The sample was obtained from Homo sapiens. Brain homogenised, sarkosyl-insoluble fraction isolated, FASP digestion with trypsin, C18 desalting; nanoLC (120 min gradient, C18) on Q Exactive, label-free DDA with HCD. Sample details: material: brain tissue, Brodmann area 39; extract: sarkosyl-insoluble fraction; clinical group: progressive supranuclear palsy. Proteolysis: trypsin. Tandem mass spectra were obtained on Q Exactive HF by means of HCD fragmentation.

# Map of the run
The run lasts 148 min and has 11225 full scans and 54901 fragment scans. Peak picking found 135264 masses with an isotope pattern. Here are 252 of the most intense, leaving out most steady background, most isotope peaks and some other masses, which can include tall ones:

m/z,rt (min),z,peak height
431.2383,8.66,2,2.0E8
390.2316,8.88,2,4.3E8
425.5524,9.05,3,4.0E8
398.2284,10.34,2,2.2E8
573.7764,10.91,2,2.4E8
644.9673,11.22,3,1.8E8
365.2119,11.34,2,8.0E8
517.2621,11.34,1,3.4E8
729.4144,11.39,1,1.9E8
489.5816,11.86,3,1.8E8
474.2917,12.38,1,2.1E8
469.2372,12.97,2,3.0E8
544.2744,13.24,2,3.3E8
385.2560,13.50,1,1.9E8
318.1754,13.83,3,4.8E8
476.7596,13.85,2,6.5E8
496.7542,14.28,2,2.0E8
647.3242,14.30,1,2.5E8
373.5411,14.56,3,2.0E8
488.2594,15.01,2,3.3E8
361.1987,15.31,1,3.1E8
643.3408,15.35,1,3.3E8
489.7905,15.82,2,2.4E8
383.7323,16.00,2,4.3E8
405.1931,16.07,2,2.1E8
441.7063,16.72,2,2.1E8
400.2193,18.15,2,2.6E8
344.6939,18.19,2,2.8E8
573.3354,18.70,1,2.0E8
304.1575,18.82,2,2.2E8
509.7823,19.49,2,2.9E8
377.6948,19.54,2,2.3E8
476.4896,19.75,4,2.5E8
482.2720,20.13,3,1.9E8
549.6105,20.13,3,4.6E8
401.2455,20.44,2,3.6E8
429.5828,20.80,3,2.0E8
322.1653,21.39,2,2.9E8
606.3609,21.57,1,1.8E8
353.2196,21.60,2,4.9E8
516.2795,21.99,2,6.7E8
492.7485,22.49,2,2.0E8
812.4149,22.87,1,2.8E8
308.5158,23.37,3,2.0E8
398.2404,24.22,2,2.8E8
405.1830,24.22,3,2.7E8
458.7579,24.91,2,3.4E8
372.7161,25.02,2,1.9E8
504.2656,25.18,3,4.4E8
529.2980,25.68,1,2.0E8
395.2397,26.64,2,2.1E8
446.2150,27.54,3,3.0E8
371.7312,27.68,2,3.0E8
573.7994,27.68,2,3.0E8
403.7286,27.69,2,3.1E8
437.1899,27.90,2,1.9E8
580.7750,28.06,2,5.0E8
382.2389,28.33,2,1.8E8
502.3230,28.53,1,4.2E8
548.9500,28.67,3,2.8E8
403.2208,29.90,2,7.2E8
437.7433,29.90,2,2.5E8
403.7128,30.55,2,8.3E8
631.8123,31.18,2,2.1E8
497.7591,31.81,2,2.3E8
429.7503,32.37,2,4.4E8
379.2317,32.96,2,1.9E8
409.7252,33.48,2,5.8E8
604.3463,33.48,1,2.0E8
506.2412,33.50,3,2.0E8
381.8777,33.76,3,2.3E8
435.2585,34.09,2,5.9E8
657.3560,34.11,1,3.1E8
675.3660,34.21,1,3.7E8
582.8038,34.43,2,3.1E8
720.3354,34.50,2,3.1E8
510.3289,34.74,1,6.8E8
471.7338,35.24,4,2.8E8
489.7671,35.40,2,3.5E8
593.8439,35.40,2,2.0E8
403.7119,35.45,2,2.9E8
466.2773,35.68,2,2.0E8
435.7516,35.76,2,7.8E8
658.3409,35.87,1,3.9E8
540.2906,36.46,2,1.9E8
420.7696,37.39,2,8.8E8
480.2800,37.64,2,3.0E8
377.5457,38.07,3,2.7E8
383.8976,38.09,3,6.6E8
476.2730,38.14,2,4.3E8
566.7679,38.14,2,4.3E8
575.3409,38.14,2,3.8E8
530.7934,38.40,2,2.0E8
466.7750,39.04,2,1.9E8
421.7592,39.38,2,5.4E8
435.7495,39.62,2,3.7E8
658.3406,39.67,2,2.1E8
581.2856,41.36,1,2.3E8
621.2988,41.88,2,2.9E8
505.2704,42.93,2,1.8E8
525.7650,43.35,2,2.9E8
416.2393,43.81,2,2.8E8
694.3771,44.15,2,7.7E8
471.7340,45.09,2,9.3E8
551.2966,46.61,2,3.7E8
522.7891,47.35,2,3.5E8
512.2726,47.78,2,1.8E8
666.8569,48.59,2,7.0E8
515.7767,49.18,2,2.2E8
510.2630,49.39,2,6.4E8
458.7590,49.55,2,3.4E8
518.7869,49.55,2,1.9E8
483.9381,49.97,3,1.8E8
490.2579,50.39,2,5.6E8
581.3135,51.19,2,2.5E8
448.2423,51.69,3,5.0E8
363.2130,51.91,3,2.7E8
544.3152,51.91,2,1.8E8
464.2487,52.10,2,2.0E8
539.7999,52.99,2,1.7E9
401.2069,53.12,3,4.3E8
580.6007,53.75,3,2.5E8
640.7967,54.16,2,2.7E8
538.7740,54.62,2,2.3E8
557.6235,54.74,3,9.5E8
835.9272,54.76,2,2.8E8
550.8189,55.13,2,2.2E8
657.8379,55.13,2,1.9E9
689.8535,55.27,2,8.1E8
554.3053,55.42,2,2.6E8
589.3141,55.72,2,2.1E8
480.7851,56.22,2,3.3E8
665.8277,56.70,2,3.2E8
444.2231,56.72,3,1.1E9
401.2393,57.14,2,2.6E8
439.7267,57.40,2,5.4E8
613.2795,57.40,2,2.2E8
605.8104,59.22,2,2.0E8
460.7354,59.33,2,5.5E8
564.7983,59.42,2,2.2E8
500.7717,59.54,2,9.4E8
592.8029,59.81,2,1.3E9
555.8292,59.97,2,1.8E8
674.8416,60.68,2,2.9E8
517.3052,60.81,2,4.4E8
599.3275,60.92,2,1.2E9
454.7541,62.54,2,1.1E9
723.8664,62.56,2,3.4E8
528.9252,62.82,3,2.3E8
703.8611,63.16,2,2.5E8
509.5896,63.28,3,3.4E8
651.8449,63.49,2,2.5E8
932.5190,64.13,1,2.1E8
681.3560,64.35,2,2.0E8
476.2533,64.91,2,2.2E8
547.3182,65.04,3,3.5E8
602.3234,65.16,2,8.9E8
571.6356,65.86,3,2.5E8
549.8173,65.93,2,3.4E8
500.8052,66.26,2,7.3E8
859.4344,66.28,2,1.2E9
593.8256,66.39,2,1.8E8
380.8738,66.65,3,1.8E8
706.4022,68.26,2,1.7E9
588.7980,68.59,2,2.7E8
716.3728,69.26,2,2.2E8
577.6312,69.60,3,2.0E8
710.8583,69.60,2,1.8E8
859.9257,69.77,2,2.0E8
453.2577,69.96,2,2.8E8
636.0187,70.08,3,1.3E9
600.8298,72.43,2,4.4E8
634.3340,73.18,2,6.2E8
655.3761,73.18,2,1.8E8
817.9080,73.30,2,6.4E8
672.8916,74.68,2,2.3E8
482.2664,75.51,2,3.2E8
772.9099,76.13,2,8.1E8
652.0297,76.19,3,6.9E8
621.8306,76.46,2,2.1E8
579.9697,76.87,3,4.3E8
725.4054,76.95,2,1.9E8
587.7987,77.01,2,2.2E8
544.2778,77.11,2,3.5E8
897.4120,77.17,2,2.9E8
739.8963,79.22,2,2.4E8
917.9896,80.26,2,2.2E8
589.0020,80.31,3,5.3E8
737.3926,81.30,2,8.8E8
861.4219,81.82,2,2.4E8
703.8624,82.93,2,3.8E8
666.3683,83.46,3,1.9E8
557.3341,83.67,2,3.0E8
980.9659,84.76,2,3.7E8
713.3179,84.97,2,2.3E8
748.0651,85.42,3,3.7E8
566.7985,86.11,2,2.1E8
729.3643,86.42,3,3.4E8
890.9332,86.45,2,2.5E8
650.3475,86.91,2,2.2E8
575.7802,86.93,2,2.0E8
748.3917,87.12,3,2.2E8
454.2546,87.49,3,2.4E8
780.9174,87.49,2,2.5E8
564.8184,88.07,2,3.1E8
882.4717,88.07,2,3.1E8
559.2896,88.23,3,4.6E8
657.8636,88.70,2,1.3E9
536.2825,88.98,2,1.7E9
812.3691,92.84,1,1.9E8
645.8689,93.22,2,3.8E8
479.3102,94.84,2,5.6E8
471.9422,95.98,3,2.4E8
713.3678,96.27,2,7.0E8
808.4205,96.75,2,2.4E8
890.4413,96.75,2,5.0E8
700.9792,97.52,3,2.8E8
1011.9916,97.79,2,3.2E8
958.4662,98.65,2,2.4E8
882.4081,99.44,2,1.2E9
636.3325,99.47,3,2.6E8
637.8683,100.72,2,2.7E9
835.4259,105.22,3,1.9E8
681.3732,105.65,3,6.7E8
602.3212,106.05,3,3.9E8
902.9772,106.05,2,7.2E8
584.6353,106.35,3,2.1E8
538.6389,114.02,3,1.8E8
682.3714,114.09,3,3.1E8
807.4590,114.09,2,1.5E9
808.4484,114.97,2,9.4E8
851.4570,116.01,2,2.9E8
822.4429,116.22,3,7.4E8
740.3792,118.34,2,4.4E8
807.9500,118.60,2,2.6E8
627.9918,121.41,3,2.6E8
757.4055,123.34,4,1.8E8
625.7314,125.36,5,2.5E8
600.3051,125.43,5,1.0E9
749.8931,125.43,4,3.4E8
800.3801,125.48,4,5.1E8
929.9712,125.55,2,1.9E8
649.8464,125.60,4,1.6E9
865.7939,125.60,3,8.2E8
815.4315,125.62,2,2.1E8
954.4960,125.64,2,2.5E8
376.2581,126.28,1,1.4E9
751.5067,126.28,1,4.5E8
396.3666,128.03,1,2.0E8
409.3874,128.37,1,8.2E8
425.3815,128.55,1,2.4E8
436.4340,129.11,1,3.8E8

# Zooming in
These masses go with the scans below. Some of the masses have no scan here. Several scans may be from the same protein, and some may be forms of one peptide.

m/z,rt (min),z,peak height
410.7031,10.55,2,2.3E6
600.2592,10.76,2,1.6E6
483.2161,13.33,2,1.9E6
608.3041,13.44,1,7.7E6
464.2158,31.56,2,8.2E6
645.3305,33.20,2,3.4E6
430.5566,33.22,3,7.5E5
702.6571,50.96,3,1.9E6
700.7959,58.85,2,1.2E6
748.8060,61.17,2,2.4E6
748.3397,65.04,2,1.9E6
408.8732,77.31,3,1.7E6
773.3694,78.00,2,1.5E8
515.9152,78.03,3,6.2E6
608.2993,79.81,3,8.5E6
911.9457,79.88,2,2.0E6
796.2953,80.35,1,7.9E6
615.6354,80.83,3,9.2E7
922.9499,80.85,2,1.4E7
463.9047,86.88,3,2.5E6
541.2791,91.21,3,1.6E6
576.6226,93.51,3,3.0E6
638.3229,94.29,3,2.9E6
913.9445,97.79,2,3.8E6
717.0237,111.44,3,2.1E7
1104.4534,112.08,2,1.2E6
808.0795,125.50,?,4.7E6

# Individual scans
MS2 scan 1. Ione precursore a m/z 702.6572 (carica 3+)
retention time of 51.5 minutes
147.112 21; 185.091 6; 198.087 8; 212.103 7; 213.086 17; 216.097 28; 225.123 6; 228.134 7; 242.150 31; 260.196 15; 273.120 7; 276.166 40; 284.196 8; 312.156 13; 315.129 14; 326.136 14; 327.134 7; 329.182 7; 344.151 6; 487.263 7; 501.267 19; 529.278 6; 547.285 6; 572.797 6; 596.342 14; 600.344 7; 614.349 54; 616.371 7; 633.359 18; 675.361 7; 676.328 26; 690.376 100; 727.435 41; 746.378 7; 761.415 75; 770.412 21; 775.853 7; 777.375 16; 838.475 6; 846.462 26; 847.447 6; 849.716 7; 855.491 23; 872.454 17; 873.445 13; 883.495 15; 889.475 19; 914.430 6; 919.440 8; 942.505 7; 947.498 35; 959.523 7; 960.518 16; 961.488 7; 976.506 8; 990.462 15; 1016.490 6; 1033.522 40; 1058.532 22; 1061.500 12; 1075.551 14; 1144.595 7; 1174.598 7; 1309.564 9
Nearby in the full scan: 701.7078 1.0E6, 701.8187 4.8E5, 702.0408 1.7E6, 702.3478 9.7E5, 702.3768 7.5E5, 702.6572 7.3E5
Interpretation: LQAQDAGIYECHTPSTDTR
Estimated probability: 90%
Other possibilities: none found
From: Immunoglobulin superfamily member 8 (IGSF8, Q969P0)
Fragment assignments: 225.12 is b2-NH3; 242.15 is b2; 276.17 is y2; 676.33 is y6; 775.85 is y14^2; 777.38 is y7; 914.43 is y8; 1309.56 is y11

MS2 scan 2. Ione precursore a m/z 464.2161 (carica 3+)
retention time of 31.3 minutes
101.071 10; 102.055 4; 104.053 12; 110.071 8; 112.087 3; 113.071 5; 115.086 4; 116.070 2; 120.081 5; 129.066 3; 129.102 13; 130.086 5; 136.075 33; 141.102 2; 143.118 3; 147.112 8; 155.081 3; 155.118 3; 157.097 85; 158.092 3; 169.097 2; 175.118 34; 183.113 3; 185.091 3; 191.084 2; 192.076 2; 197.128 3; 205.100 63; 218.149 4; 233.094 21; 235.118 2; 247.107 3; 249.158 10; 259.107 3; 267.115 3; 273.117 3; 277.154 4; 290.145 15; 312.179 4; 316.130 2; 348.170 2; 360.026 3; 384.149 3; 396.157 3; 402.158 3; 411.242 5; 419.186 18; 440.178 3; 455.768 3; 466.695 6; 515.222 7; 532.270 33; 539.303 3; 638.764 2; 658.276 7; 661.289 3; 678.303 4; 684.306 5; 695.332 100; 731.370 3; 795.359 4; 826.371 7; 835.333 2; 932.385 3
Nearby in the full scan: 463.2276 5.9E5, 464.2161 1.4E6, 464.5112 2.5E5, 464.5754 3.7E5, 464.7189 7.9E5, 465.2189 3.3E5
Interpretation: unidentified

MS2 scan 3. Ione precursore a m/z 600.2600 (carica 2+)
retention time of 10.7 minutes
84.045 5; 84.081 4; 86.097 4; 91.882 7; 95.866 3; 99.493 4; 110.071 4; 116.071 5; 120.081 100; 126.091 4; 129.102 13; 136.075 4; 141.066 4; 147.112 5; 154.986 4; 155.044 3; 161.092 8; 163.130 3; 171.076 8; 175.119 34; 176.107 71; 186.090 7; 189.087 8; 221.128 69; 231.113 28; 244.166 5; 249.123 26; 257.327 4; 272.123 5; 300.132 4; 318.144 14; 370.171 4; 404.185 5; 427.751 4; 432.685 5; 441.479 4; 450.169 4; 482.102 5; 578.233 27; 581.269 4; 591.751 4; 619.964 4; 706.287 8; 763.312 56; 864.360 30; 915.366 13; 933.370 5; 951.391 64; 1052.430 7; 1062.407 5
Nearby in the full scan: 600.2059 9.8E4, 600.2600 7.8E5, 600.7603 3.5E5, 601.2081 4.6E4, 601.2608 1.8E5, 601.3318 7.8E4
Interpretation: FTSTGQC[Propionamide]NDR
Estimated probability: 90%
Other possibilities: none found
From: Fibrillin-1 (FBN1, P35555)
Fragment assignments: 84.05 is imm Q-NH3; 120.08 is imm F; 161.09 is int(TS-CO); 171.08 is int(TS-H2O); 175.12 is y1; 189.09 is int(TS); 221.13 is a2; 231.11 is b2-H2O; 249.12 is b2; 318.14 is b3-H2O; 404.19 is y3; 432.69 is y7^2; 578.23 is y4; 706.29 is y5; 763.31 is y6; 864.36 is y7; 933.37 is y8-H2O; 951.39 is y8; 1052.43 is y9

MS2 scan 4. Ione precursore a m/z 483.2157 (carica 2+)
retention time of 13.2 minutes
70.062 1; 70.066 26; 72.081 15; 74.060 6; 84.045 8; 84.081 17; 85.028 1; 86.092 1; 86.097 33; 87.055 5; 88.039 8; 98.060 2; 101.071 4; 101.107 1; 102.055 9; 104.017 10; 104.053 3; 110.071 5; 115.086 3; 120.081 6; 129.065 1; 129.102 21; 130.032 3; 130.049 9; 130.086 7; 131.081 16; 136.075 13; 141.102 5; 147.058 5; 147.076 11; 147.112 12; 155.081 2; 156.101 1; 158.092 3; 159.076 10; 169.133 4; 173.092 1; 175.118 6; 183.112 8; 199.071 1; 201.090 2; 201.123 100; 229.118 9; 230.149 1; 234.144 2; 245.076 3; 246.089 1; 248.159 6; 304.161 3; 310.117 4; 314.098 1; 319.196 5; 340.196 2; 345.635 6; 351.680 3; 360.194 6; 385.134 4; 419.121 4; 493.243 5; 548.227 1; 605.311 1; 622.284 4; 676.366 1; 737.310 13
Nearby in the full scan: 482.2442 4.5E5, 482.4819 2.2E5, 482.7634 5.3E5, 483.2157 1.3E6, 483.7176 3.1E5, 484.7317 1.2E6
Interpretation: DLDEC[Propionamide]ATK
Estimated probability: 90%
Other possibilities: none found
From: Fibrillin-1 (FBN1, P35555)
Fragment assignments: 74.06 is imm T; 84.05 is imm E-H2O; 84.08 is imm K-NH3; 86.10 is imm L/I; 88.04 is a1; 101.11 is imm K; 102.06 is imm E; 129.10 is y1-H2O; 130.09 is y1-NH3; 147.11 is y1; 155.08 is int(AT-H2O); 173.09 is int(AT); 201.12 is a2; 229.12 is b2; 230.15 is y2-H2O; 245.08 is int(DE); 246.09 is int(C[Propionamide]A); 248.16 is y2; 319.20 is y3; 419.12 is int(DEC[Propionamide]); 493.24 is y4; 622.28 is y5; 737.31 is y6

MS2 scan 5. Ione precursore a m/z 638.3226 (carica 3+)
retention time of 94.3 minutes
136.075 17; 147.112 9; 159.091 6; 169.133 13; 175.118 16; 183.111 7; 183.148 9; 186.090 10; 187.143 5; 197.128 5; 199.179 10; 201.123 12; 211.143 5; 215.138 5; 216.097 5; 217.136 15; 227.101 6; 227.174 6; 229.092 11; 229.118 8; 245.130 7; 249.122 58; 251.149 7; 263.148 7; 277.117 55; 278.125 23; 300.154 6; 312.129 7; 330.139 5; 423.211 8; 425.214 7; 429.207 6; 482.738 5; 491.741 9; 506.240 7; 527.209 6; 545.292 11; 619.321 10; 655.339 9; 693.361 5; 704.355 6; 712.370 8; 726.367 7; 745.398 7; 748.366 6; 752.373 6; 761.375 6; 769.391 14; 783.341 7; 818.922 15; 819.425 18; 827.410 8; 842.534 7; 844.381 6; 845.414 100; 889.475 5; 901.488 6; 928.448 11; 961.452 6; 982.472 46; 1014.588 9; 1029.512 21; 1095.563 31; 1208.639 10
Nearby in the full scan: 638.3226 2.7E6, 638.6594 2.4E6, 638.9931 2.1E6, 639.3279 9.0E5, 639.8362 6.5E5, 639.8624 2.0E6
Interpretation: FEVNNTILHPEIVECR
Estimated probability: 99%
Other possibilities: none found
From: Xaa-Pro dipeptidase (PEPD, P12955)
Fragment assignments: 175.12 is y1; 187.14 is int(TI-CO); 197.13 is int(TI-H2O); 199.18 is int(IL-CO); 201.12 is int(EV-CO); 215.14 is int(TI); 216.10 is int(NT); 227.10 is int(PE); 227.17 is int(IL); 229.09 is int(NN); 229.12 is int(EV); 249.12 is a2; 251.15 is int(LH); 277.12 is b2; 278.13 is y2; 312.13 is int(NNT-H2O); 330.14 is int(NNT); 423.21 is y7^2; 429.21 is int(VNNT); 482.74 is y8-H2O^2; 491.74 is y8^2; 506.24 is y4; 619.32 is y5; 655.34 is y11^2; 704.36 is b12^2; 712.37 is y12^2; 748.37 is y6; 769.39 is y13^2; 818.92 is y14^2; 819.43 is y14^2 iso1; 827.41 is y7-H2O; 845.41 is y7; 982.47 is y8; 1095.56 is y9; 1208.64 is y10

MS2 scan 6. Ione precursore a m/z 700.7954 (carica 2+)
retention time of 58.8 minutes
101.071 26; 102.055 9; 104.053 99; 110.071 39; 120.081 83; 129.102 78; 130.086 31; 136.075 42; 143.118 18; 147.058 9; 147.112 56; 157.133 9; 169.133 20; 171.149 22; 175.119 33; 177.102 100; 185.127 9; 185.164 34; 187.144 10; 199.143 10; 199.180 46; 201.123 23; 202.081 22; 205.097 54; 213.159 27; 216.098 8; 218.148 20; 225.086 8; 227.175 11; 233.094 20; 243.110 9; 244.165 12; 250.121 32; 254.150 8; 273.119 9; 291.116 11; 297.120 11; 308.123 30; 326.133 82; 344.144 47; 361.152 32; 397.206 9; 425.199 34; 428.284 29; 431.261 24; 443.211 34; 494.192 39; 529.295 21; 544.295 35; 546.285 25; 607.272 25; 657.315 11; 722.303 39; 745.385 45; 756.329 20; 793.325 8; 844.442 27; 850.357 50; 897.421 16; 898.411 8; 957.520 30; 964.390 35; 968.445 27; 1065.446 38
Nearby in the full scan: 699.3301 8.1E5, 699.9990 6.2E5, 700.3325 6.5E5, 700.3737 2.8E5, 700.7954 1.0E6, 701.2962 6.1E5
Interpretation: GFMTNGADIDECK
Estimated probability: 99%
Other possibilities: none found
From: Fibrillin-1 (FBN1, P35555)
Fragment assignments: 102.06 is imm E; 104.05 is imm M; 120.08 is imm F; 129.10 is y1-H2O; 130.09 is y1-NH3; 147.11 is y1; 177.10 is a2; 205.10 is b2; 233.09 is y2-NH3; 243.11 is int(NGA); 250.12 is y2; 273.12 is int(TNG); 344.14 is int(DID); 361.15 is y3-H2O; 494.19 is y4; 607.27 is y5; 722.30 is y6; 793.33 is y7; 850.36 is y8; 964.39 is y9; 1065.45 is y10

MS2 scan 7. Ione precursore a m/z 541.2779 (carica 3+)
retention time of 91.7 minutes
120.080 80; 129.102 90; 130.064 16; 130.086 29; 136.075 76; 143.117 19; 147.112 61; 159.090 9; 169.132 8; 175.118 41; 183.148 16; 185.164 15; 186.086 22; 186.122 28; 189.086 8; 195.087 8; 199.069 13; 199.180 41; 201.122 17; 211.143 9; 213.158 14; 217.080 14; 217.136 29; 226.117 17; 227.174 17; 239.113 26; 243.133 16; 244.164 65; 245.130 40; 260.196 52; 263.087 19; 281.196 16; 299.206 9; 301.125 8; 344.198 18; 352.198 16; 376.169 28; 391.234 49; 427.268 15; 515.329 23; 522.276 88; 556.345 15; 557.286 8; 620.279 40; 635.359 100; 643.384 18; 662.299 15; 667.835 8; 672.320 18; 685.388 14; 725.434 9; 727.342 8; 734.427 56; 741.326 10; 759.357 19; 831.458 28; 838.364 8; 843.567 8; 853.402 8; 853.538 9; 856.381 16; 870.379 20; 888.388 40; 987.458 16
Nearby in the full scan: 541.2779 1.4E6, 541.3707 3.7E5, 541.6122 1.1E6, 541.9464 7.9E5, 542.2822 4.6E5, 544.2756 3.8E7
Interpretation: GKIEEDSEVLMMIK
Estimated probability: 99%
Other possibilities: none found
From: Protein CutA (CUTA, O60888)
Fragment assignments: 129.10 is y1-H2O; 130.09 is y1-NH3; 147.11 is y1; 186.12 is b2; 260.20 is y2; 281.20 is b3-H2O; 299.21 is b3; 344.20 is int(VLM); 376.17 is int(LMM); 391.23 is y3; 522.28 is y4; 557.29 is b5; 635.36 is y5; 672.32 is b6; 734.43 is y6; 759.36 is b7; 870.38 is b8-H2O; 888.39 is b8; 987.46 is b9

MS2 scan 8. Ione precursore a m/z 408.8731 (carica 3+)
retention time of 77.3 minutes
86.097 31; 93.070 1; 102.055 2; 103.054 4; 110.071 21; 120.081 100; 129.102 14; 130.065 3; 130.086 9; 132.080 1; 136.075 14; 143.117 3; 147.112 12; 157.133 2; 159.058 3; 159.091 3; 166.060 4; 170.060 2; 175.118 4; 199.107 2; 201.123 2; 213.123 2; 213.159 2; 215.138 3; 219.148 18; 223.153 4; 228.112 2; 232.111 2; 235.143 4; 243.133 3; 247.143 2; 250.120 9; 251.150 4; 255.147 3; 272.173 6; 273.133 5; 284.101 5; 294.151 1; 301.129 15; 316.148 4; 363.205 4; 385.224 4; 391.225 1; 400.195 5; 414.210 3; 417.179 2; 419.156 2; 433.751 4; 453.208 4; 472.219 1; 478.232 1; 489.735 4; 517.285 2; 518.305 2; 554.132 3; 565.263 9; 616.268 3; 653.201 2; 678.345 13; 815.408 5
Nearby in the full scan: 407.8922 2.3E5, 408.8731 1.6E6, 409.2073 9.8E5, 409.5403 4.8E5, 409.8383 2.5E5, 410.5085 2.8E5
Interpretation: FVYHLSDLCK
Estimated probability: 99%
Other possibilities: none found
From: Immunoglobulin J chain (JCHAIN, P01591)
Fragment assignments: 86.10 is imm L/I; 110.07 is imm H; 120.08 is imm F; 129.10 is y1-H2O; 130.09 is y1-NH3; 136.08 is imm Y; 147.11 is y1; 201.12 is int(LS); 219.15 is a2; 223.15 is int(HL-CO); 232.11 is y2-H2O; 247.14 is b2; 250.12 is y2; 251.15 is int(HL); 273.13 is int(YH-CO); 301.13 is int(YH); 316.15 is int(LSD); 363.21 is y3; 400.20 is int(VYH); 414.21 is int(YHL); 419.16 is int(SDLC); 453.21 is int(HLSD); 478.23 is y4; 489.74 is y8^2; 565.26 is y5; 678.35 is y6; 815.41 is y7

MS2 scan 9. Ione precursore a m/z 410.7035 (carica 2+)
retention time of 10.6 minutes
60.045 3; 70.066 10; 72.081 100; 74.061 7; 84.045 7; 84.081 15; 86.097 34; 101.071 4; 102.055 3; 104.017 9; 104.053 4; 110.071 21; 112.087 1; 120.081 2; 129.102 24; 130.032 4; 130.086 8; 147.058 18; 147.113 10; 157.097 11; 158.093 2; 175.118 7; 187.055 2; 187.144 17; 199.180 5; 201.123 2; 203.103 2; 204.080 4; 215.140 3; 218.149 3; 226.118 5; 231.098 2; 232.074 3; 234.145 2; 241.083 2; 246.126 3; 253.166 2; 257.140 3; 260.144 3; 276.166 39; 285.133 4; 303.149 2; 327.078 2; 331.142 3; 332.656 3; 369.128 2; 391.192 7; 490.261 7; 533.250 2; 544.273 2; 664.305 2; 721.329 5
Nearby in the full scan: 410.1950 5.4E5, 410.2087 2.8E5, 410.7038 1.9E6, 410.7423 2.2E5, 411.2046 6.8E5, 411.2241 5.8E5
Interpretation: VGC[Propionamide]VDTR
Estimated probability: 90%
Other possibilities: none found
From: Fibrillin-1 (FBN1, P35555) (or a close relative)
Fragment assignments: 72.08 is imm V; 74.06 is imm T; 112.09 is imm R-NH3; 129.10 is a2; 157.10 is b2; 158.09 is y1-NH3; 175.12 is y1; 204.08 is int(GC[Propionamide]-CO); 232.07 is int(GC[Propionamide]); 276.17 is y2; 303.15 is a3; 331.14 is b3; 332.66 is y5^2; 391.19 is y3; 490.26 is y4; 664.31 is y5; 721.33 is y6

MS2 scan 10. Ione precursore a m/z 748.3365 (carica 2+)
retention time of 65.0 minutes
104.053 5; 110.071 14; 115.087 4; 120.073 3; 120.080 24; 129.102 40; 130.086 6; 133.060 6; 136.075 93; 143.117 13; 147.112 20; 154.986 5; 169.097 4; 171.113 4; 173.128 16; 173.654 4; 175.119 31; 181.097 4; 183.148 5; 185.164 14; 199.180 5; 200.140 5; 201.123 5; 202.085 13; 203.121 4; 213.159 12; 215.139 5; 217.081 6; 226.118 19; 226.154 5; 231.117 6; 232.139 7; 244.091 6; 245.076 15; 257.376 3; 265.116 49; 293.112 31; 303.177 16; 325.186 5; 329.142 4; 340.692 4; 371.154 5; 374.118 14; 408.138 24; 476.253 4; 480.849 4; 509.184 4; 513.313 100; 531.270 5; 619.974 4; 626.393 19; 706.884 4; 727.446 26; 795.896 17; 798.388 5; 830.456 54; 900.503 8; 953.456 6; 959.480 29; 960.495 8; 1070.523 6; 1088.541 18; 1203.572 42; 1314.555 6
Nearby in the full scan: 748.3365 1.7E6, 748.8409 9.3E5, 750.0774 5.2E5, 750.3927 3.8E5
Interpretation: YEDEECTLPIAGR
Estimated probability: 99%
Other possibilities: none found
From: Fibrillin-1 (FBN1, P35555)
Fragment assignments: 136.08 is imm Y; 175.12 is y1; 215.14 is int(TL); 217.08 is int(ED-CO); 232.14 is y2; 245.08 is int(ED); 265.12 is a2; 293.11 is b2; 303.18 is y3; 374.12 is int(EDE); 408.14 is b3; 513.31 is y5; 626.39 is y6; 727.45 is y7; 830.46 is y8; 1070.52 is y10-H2O; 1088.54 is y10; 1203.57 is y11

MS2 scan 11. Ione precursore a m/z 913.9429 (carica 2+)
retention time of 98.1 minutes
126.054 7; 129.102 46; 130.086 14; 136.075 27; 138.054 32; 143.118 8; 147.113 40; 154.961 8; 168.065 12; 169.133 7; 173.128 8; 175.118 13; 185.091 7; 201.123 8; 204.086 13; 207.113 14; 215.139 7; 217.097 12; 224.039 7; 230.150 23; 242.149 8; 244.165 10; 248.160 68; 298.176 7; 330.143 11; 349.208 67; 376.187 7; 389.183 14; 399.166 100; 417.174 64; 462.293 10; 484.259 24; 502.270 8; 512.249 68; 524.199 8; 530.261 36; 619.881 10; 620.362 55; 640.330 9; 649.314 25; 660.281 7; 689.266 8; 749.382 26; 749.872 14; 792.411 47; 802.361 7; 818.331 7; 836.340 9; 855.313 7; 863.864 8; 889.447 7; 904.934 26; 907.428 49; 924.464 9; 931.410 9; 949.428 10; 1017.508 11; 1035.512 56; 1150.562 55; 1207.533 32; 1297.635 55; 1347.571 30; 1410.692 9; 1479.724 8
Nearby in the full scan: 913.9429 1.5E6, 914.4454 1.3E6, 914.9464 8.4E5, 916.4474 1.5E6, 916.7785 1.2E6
Interpretation: E[Dehydrated]AFSLFDKDGDGTITTK
Estimated probability: 55%
Other possibilities: EAFS[Dehydrated]LFDKDGDGTITTK, probability 30%; none of these, probability 15%
The peaks do not settle the modification site.
From: Calmodulin-1 (CALM1, P0DP23)
Fragment assignments (first sequence): 129.10 is y1-H2O; 130.09 is y1-NH3; 147.11 is y1; 173.13 is int(SL-CO); 201.12 is int(SL); 215.14 is int(TI); 230.15 is y2-H2O; 248.16 is y2; 330.14 is b3; 349.21 is y3; 376.19 is int(LFD); 389.18 is a4; 399.17 is b4-H2O; 417.17 is b4; 462.29 is y4; 512.25 is b5-H2O; 530.26 is b5; 620.36 is y6; 649.31 is y12^2; 749.38 is y14^2; 792.41 is y8; 904.93 is precursor-H2O^2; 907.43 is y9; 1017.51 is y10-H2O; 1035.51 is y10; 1150.56 is y11; 1207.53 is b11; 1297.64 is y12; 1347.57 is b13-H2O; 1410.69 is y13; 1479.72 is y14-H2O

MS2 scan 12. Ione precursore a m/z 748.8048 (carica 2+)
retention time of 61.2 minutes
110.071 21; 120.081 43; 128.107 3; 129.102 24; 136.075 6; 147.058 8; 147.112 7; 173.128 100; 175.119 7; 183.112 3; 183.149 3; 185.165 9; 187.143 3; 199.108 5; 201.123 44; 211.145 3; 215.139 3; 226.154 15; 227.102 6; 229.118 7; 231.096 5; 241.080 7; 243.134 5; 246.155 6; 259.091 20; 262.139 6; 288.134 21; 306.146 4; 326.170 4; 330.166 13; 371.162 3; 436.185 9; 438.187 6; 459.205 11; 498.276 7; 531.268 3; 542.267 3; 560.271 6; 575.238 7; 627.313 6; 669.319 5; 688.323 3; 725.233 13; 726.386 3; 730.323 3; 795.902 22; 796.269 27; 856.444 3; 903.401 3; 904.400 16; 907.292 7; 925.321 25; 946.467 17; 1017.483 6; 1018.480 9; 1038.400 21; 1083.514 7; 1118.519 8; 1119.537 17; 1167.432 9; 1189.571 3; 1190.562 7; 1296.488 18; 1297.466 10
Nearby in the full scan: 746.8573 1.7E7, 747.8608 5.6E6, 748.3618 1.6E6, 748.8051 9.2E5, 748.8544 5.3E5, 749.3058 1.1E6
Interpretation: TVEEIEACM[Oxidation]AGCD[Dehydrated]K
Estimated probability: 50%
Other possibilities: none of these, probability 50%
From: Xaa-Pro dipeptidase (PEPD, P12955), if the peptide is right
Fragment assignments: 129.10 is y1-H2O; 147.11 is y1; 173.13 is a2; 183.11 is b2-H2O; 201.12 is b2; 215.14 is int(EI-CO); 227.10 is y2-NH3; 229.12 is int(VE); 231.10 is int(EE-CO); 241.08 is int(EE-H2O); 243.13 is int(EI); 259.09 is int(EE); 330.17 is b3; 459.21 is b4; 725.23 is y7; 796.27 is y8; 925.32 is y9; 1038.40 is y10; 1167.43 is y11; 1296.49 is y12

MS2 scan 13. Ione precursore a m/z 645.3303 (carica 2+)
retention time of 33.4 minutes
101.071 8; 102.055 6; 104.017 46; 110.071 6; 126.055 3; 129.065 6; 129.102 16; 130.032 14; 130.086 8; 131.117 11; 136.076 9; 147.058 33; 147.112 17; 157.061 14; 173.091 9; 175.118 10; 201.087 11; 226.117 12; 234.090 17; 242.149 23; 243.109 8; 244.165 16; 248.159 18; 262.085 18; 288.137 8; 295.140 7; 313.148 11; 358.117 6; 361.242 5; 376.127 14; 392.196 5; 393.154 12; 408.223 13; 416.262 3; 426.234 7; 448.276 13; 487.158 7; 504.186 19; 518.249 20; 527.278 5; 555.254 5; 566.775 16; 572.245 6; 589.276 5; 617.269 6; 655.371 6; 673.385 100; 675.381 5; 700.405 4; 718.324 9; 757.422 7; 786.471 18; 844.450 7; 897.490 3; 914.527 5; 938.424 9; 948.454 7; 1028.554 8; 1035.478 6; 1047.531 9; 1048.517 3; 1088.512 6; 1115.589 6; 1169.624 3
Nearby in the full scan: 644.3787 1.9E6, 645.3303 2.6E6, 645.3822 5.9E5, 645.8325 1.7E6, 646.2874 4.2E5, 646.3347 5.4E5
Interpretation: C[Propionamide]SNQLPQSITK
Estimated probability: 90%
Other possibilities: none found
From: Fibrillin-1 (FBN1, P35555)
Fragment assignments: 101.07 is imm Q; 129.10 is y1-H2O; 130.09 is y1-NH3; 147.06 is a1; 147.11 is y1; 226.12 is int(PQ); 234.09 is a2; 242.15 is int(QL); 243.11 is int(NQ); 248.16 is y2; 262.09 is b2; 295.14 is int(PQS-H2O); 313.15 is int(PQS); 358.12 is b3-H2O; 361.24 is y3; 376.13 is b3; 426.23 is int(LPQS); 448.28 is y4; 487.16 is b4-NH3; 504.19 is b4; 527.28 is int(PQSIT); 589.28 is a5; 617.27 is b5; 655.37 is y6-H2O; 673.39 is y6; 786.47 is y7; 897.49 is y8-NH3; 914.53 is y8; 1115.59 is y10

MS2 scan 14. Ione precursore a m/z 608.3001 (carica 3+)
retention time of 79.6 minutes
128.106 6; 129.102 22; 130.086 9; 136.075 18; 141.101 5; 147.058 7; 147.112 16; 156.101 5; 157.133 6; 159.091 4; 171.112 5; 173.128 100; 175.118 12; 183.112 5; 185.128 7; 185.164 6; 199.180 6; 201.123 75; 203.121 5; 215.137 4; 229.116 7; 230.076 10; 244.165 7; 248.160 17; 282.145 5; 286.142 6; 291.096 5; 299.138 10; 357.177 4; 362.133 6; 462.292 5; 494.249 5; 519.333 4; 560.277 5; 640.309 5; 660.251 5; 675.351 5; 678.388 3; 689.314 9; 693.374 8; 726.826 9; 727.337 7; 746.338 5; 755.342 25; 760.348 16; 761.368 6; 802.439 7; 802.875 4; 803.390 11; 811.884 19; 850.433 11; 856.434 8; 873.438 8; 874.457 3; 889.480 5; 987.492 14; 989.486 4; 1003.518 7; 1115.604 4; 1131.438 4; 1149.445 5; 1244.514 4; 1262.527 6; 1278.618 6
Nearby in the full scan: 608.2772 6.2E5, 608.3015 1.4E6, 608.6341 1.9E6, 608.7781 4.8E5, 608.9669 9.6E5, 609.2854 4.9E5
Interpretation: TVIGC[Propionamide]SGFHGDCLTLTK
Estimated probability: 90%
Other possibilities: none found
From: Proteasome subunit beta type-1 (PSMB1, P20618)
Fragment assignments: 129.10 is y1-H2O; 130.09 is y1-NH3; 147.11 is y1; 171.11 is int(IG); 173.13 is a2; 183.11 is b2-H2O; 201.12 is b2; 215.14 is int(LT); 248.16 is y2; 462.29 is y4; 494.25 is y9^2; 678.39 is y6; 726.83 is y13^2; 746.34 is y14-H2O^2; 755.34 is y14^2; 802.88 is y15-H2O^2; 811.88 is y15^2; 850.43 is y8; 987.49 is y9; 1278.62 is y12

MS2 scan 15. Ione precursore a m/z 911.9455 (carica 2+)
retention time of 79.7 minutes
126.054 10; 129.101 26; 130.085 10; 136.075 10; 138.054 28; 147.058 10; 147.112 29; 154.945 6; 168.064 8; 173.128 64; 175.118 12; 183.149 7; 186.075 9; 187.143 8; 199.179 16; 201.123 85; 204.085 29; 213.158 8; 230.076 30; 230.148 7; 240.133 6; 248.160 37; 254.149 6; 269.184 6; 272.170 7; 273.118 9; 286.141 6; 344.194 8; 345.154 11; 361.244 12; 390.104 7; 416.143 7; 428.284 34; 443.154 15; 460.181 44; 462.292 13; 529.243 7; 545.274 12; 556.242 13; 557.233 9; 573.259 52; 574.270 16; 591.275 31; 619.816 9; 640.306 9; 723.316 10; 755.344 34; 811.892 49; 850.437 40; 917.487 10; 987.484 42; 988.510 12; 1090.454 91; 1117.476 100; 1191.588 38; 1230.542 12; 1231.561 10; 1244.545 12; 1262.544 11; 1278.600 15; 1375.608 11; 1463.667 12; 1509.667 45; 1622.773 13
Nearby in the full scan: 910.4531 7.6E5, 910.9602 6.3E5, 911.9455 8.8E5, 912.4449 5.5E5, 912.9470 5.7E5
The same neutral mass as scan 14, in a different charge state and at about the same time. The peaks in common include that scan's y1, y2, y4, y8, y9, y12, y14^2 and y15^2.
Interpretation: TVIGC[Propionamide]SGFHGDCLTLTK
Estimated probability: 75%
Other possibilities: none of these, probability 25%
From: Proteasome subunit beta type-1 (PSMB1, P20618), if the peptide is right
Fragment assignments: 129.10 is y1-H2O; 130.09 is y1-NH3; 147.11 is y1; 173.13 is a2; 201.12 is b2; 213.16 is int(VI); 230.15 is y2-H2O; 248.16 is y2; 361.24 is y3; 462.29 is y4; 545.27 is b5; 573.26 is b11^2; 755.34 is y14^2; 811.89 is y15^2; 850.44 is y8; 987.48 is y9; 1191.59 is y11; 1278.60 is y12; 1509.67 is y14; 1622.77 is y15

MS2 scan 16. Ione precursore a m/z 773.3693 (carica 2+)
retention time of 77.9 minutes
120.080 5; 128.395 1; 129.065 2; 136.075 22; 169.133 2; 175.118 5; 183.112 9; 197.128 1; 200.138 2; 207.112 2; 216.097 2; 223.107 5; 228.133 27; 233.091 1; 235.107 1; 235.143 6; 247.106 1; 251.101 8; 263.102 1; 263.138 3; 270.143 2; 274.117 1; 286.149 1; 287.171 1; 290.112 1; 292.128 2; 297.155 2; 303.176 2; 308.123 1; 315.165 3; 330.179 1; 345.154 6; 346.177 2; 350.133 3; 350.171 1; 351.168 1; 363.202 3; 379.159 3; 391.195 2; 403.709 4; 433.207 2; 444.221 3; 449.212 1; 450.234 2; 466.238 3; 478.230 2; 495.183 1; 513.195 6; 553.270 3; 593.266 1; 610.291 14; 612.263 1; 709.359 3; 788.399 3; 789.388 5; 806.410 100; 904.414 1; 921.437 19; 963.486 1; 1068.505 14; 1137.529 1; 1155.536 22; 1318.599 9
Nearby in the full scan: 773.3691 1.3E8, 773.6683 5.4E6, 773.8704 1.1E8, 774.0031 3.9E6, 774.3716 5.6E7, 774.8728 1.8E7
Interpretation: GAVYSFDPVGSYQR
Estimated probability: 99%
Other possibilities: none found
From: Proteasome subunit beta type-1 (PSMB1, P20618)
Fragment assignments: 120.08 is imm F; 129.07 is b2; 136.08 is imm Y; 169.13 is int(PV-CO); 175.12 is y1; 197.13 is int(PV); 200.14 is a3; 207.11 is int(SF-CO); 223.11 is int(YS-CO); 228.13 is b3; 233.09 is int(YS-H2O); 235.11 is int(SF); 235.14 is int(VY-CO); 251.10 is int(YS); 263.10 is int(FD); 263.14 is int(VY); 286.15 is y2-NH3; 290.11 is int(GSY-H2O); 292.13 is int(YQ); 303.18 is y2; 308.12 is int(GSY); 350.13 is int(SFD); 350.17 is int(VYS); 363.20 is a4; 379.16 is int(SYQ); 391.20 is b4; 403.71 is y7^2; 449.21 is y3-NH3; 450.23 is a5; 466.24 is y3; 478.23 is b5; 513.20 is int(YSFD); 553.27 is y4; 593.27 is y5-NH3; 610.29 is y5; 709.36 is y6; 788.40 is y7-H2O; 789.39 is y7-NH3; 806.41 is y7; 904.41 is y8-NH3; 921.44 is y8; 1068.51 is y9; 1137.53 is y10-H2O; 1155.54 is y10; 1318.60 is y11

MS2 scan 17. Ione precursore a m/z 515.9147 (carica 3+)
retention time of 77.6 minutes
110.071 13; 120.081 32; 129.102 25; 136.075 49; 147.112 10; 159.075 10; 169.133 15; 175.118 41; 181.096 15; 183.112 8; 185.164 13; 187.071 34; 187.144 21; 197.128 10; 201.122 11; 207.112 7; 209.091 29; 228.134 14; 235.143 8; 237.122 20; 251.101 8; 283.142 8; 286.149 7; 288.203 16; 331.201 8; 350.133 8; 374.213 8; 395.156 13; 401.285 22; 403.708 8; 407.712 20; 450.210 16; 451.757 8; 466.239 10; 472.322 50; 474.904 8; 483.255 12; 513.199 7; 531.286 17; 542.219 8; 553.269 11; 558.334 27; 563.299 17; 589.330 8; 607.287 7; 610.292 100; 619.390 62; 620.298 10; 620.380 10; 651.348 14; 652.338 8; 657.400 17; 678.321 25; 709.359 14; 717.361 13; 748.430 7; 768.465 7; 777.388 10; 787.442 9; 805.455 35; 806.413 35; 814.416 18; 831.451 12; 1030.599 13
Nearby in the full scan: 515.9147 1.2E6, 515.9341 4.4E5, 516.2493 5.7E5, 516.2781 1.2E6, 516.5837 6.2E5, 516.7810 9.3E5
The same neutral mass as scan 16, in a different charge state and at about the same time. The peaks in common include that scan's b3, y1, y3, y4, y5, y6, y7 and y7^2.
Interpretation: GAVYSFDPVGSYQR
Estimated probability: 99%
Other possibilities: none found
From: Proteasome subunit beta type-1 (PSMB1, P20618)
Fragment assignments: 120.08 is imm F; 136.08 is imm Y; 175.12 is y1; 228.13 is b3; 286.15 is y2-NH3; 350.13 is int(SFD); 403.71 is y7^2; 466.24 is y3; 513.20 is int(YSFD); 553.27 is y4; 607.29 is b6-H2O; 610.29 is y5; 709.36 is y6; 806.41 is y7
Likely co-fragmented peptide: EPGEFALLR, 2+, precursor 516.28. Ions: 288.20 is y2; 401.29 is y3; 472.32 is y4; 619.39 is y5; 748.43 is y6; 805.46 is y7

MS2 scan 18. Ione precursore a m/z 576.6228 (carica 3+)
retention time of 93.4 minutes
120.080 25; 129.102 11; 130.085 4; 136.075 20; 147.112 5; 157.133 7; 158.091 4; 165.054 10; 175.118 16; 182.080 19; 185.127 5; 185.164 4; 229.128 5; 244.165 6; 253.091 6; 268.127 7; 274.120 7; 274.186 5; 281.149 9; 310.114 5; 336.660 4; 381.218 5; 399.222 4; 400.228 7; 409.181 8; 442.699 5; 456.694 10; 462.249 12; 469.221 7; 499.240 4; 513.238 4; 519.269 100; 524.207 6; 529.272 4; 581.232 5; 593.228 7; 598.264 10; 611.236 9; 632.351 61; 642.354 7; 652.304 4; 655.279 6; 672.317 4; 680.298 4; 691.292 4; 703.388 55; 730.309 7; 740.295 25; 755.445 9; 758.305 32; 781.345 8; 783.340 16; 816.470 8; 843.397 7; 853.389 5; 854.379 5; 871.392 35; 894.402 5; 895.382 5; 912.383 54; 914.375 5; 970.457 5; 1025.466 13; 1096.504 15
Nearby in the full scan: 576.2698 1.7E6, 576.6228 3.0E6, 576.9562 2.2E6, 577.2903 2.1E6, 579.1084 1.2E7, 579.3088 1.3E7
Interpretation: MTVHEGQELALGCLAR
Estimated probability: 99%
Other possibilities: none found
From: Immunoglobulin superfamily member 8 (IGSF8, Q969P0)
Fragment assignments: 157.13 is int(LA-CO); 158.09 is y1-NH3; 175.12 is y1; 185.13 is int(LA); 229.13 is y2-NH3; 274.12 is int(LGC); 400.23 is y8-NH3^2; 456.69 is b8^2; 462.25 is y4; 469.22 is b4; 513.24 is b9^2; 519.27 is y5; 598.26 is b5; 632.35 is y6; 655.28 is b6; 703.39 is y7; 783.34 is b7; 816.47 is y8; 912.38 is b8; 1025.47 is b9; 1096.50 is b10

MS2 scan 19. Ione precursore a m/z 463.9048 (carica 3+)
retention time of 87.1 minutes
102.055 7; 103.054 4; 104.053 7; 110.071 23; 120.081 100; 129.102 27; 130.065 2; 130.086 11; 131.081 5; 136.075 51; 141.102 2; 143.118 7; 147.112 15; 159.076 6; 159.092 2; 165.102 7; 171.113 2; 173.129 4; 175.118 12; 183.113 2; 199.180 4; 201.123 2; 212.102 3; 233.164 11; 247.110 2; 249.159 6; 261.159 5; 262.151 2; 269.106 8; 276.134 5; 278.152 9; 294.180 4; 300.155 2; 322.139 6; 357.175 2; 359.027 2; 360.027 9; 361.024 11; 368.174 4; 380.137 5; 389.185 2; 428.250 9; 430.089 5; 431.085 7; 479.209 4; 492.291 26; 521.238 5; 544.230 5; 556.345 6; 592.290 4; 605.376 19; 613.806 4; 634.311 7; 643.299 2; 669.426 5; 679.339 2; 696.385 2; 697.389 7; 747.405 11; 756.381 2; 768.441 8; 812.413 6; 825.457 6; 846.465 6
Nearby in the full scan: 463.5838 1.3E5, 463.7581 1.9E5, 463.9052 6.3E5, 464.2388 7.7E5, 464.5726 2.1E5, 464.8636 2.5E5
Interpretation: FQMHVLLNEMK
Estimated probability: 99%
Other possibilities: none found
From: AMP deaminase 2 (AMPD2, Q01433)
Fragment assignments: 102.06 is imm E; 104.05 is imm M; 110.07 is imm H; 120.08 is imm F; 129.10 is y1-H2O; 130.09 is y1-NH3; 147.11 is y1; 276.13 is b2; 278.15 is y2; 357.18 is int(LNE); 368.17 is int(MHV); 389.19 is y3-H2O; 521.24 is y4; 544.23 is b4; 634.31 is y5; 643.30 is b5; 747.41 is y6; 756.38 is b6; 846.47 is y7

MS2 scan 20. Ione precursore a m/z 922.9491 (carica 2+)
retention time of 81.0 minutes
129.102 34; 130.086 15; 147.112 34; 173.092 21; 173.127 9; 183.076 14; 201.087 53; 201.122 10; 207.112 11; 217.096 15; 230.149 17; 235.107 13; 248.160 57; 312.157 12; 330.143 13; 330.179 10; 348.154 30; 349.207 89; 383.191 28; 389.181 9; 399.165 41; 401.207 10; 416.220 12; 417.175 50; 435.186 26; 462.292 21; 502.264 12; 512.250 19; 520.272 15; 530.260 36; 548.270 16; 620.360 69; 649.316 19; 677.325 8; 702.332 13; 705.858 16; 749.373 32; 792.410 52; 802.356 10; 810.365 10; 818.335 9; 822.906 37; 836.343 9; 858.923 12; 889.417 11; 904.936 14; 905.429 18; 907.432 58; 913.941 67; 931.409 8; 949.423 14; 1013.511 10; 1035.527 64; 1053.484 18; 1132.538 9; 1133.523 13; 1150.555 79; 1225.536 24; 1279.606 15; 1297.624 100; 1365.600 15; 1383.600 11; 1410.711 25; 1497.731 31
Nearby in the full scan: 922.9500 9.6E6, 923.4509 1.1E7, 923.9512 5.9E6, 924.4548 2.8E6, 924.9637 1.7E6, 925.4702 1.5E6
Interpretation: EAFSLFDKDGDGTITTK
Estimated probability: 99%
Other possibilities: none found
From: Calmodulin-1 (CALM1, P0DP23)
Fragment assignments: 129.10 is y1-H2O; 130.09 is y1-NH3; 147.11 is y1; 173.09 is a2; 173.13 is int(SL-CO); 183.08 is b2-H2O; 201.09 is b2; 201.12 is int(SL); 207.11 is int(FS-CO); 217.10 is int(FS-H2O); 230.15 is y2-H2O; 235.11 is int(FS); 248.16 is y2; 330.14 is b3-H2O; 348.15 is b3; 349.21 is y3; 417.18 is b4-H2O; 435.19 is b4; 462.29 is y4; 520.27 is a5; 530.26 is b5-H2O; 548.27 is b5; 620.36 is y6; 649.32 is y12^2; 677.33 is b6-H2O; 705.86 is y13^2; 749.37 is y14^2; 792.41 is y8; 810.37 is b7; 822.91 is y15^2; 889.42 is y9-H2O; 907.43 is y9; 913.94 is precursor-H2O^2; 1035.53 is y10; 1053.48 is b9; 1132.54 is y11-H2O; 1133.52 is y11-NH3; 1150.56 is y11; 1225.54 is b11; 1279.61 is y12-H2O; 1297.62 is y12; 1365.60 is b13-H2O; 1383.60 is b13; 1410.71 is y13; 1497.73 is y14

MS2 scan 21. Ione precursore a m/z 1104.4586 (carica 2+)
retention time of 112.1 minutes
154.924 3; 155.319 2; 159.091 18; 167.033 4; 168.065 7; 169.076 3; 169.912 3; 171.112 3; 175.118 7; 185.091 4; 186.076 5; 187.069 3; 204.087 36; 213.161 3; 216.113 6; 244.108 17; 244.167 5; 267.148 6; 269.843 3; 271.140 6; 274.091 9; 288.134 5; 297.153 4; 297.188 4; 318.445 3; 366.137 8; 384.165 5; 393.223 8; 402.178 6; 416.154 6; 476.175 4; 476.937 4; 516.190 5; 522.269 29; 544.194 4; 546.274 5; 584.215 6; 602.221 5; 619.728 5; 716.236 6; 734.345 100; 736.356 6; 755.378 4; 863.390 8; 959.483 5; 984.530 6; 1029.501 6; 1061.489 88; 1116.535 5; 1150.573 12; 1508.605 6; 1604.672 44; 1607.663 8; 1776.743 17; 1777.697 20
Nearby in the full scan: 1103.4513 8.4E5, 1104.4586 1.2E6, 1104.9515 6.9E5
Interpretation: GEGWGDPCELCPTEPDEAFR
Estimated probability: 90%
Other possibilities: none found
From: Fibrillin-1 (FBN1, P35555)
Fragment assignments: 159.09 is imm W; 175.12 is y1; 187.07 is b2; 216.11 is int(GW-CO); 244.11 is int(GW); 393.22 is y3; 416.15 is int(GWGD); 522.27 is y4; 584.22 is b6-H2O; 602.22 is b6; 734.35 is y6; 863.39 is y7; 1061.49 is y9

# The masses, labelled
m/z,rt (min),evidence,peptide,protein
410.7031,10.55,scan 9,VGC[Propionamide]VDTR,FBN1 (or a close relative)
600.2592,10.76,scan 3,FTSTGQC[Propionamide]NDR,FBN1
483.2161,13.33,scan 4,DLDEC[Propionamide]ATK,FBN1
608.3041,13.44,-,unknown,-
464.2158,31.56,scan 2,unknown,-
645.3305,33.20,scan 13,C[Propionamide]SNQLPQSITK,FBN1
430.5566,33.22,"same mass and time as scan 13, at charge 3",C[Propionamide]SNQLPQSITK,FBN1
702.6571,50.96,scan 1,LQAQDAGIYECHTPSTDTR,IGSF8
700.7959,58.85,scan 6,GFMTNGADIDECK,FBN1
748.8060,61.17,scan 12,TVEEIEACM[Oxidation]AGCD[Dehydrated]K (only a guess),"PEPD, if the peptide is right"
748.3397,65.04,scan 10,YEDEECTLPIAGR,FBN1
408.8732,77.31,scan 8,FVYHLSDLCK,JCHAIN
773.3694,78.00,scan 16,GAVYSFDPVGSYQR,PSMB1
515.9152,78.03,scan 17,GAVYSFDPVGSYQR,PSMB1
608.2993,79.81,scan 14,TVIGC[Propionamide]SGFHGDCLTLTK,PSMB1
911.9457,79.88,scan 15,TVIGC[Propionamide]SGFHGDCLTLTK (uncertain),"PSMB1, if the peptide is right"
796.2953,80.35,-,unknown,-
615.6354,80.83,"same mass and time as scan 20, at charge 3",EAFSLFDKDGDGTITTK,CALM1
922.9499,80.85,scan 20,EAFSLFDKDGDGTITTK,CALM1
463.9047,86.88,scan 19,FQMHVLLNEMK,AMPD2
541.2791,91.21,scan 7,GKIEEDSEVLMMIK,CUTA
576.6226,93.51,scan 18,MTVHEGQELALGCLAR,IGSF8
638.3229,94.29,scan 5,FEVNNTILHPEIVECR,PEPD
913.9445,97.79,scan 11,E[Dehydrated]AFSLFDKDGDGTITTK (site uncertain),CALM1
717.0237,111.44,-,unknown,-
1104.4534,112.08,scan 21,GEGWGDPCELCPTEPDEAFR,FBN1
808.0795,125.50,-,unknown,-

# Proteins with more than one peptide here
- Scans 1 and 18: 2 peptides of Immunoglobulin superfamily member 8 (IGSF8, Q969P0). These scans cover residues 117-135 and 174-189 of its 613 residues.
- Scans 3, 4, 6, 9, 10, 13 and 21: 7 peptides of Fibrillin-1 (FBN1, P35555). These scans cover residues 345-355, 962-974, 1524-1530, 1841-1850, 2089-2108, 2395-2407 and 2485-2492 of its 2871 residues. 1 of the peptides could also come from a close relative.
- Scans 14, 16 and 17: 2 peptides of Proteasome subunit beta type-1 (PSMB1, P20618). These scans cover residues 78-94 and 147-160 of its 241 residues. Scan 15 may belong here too.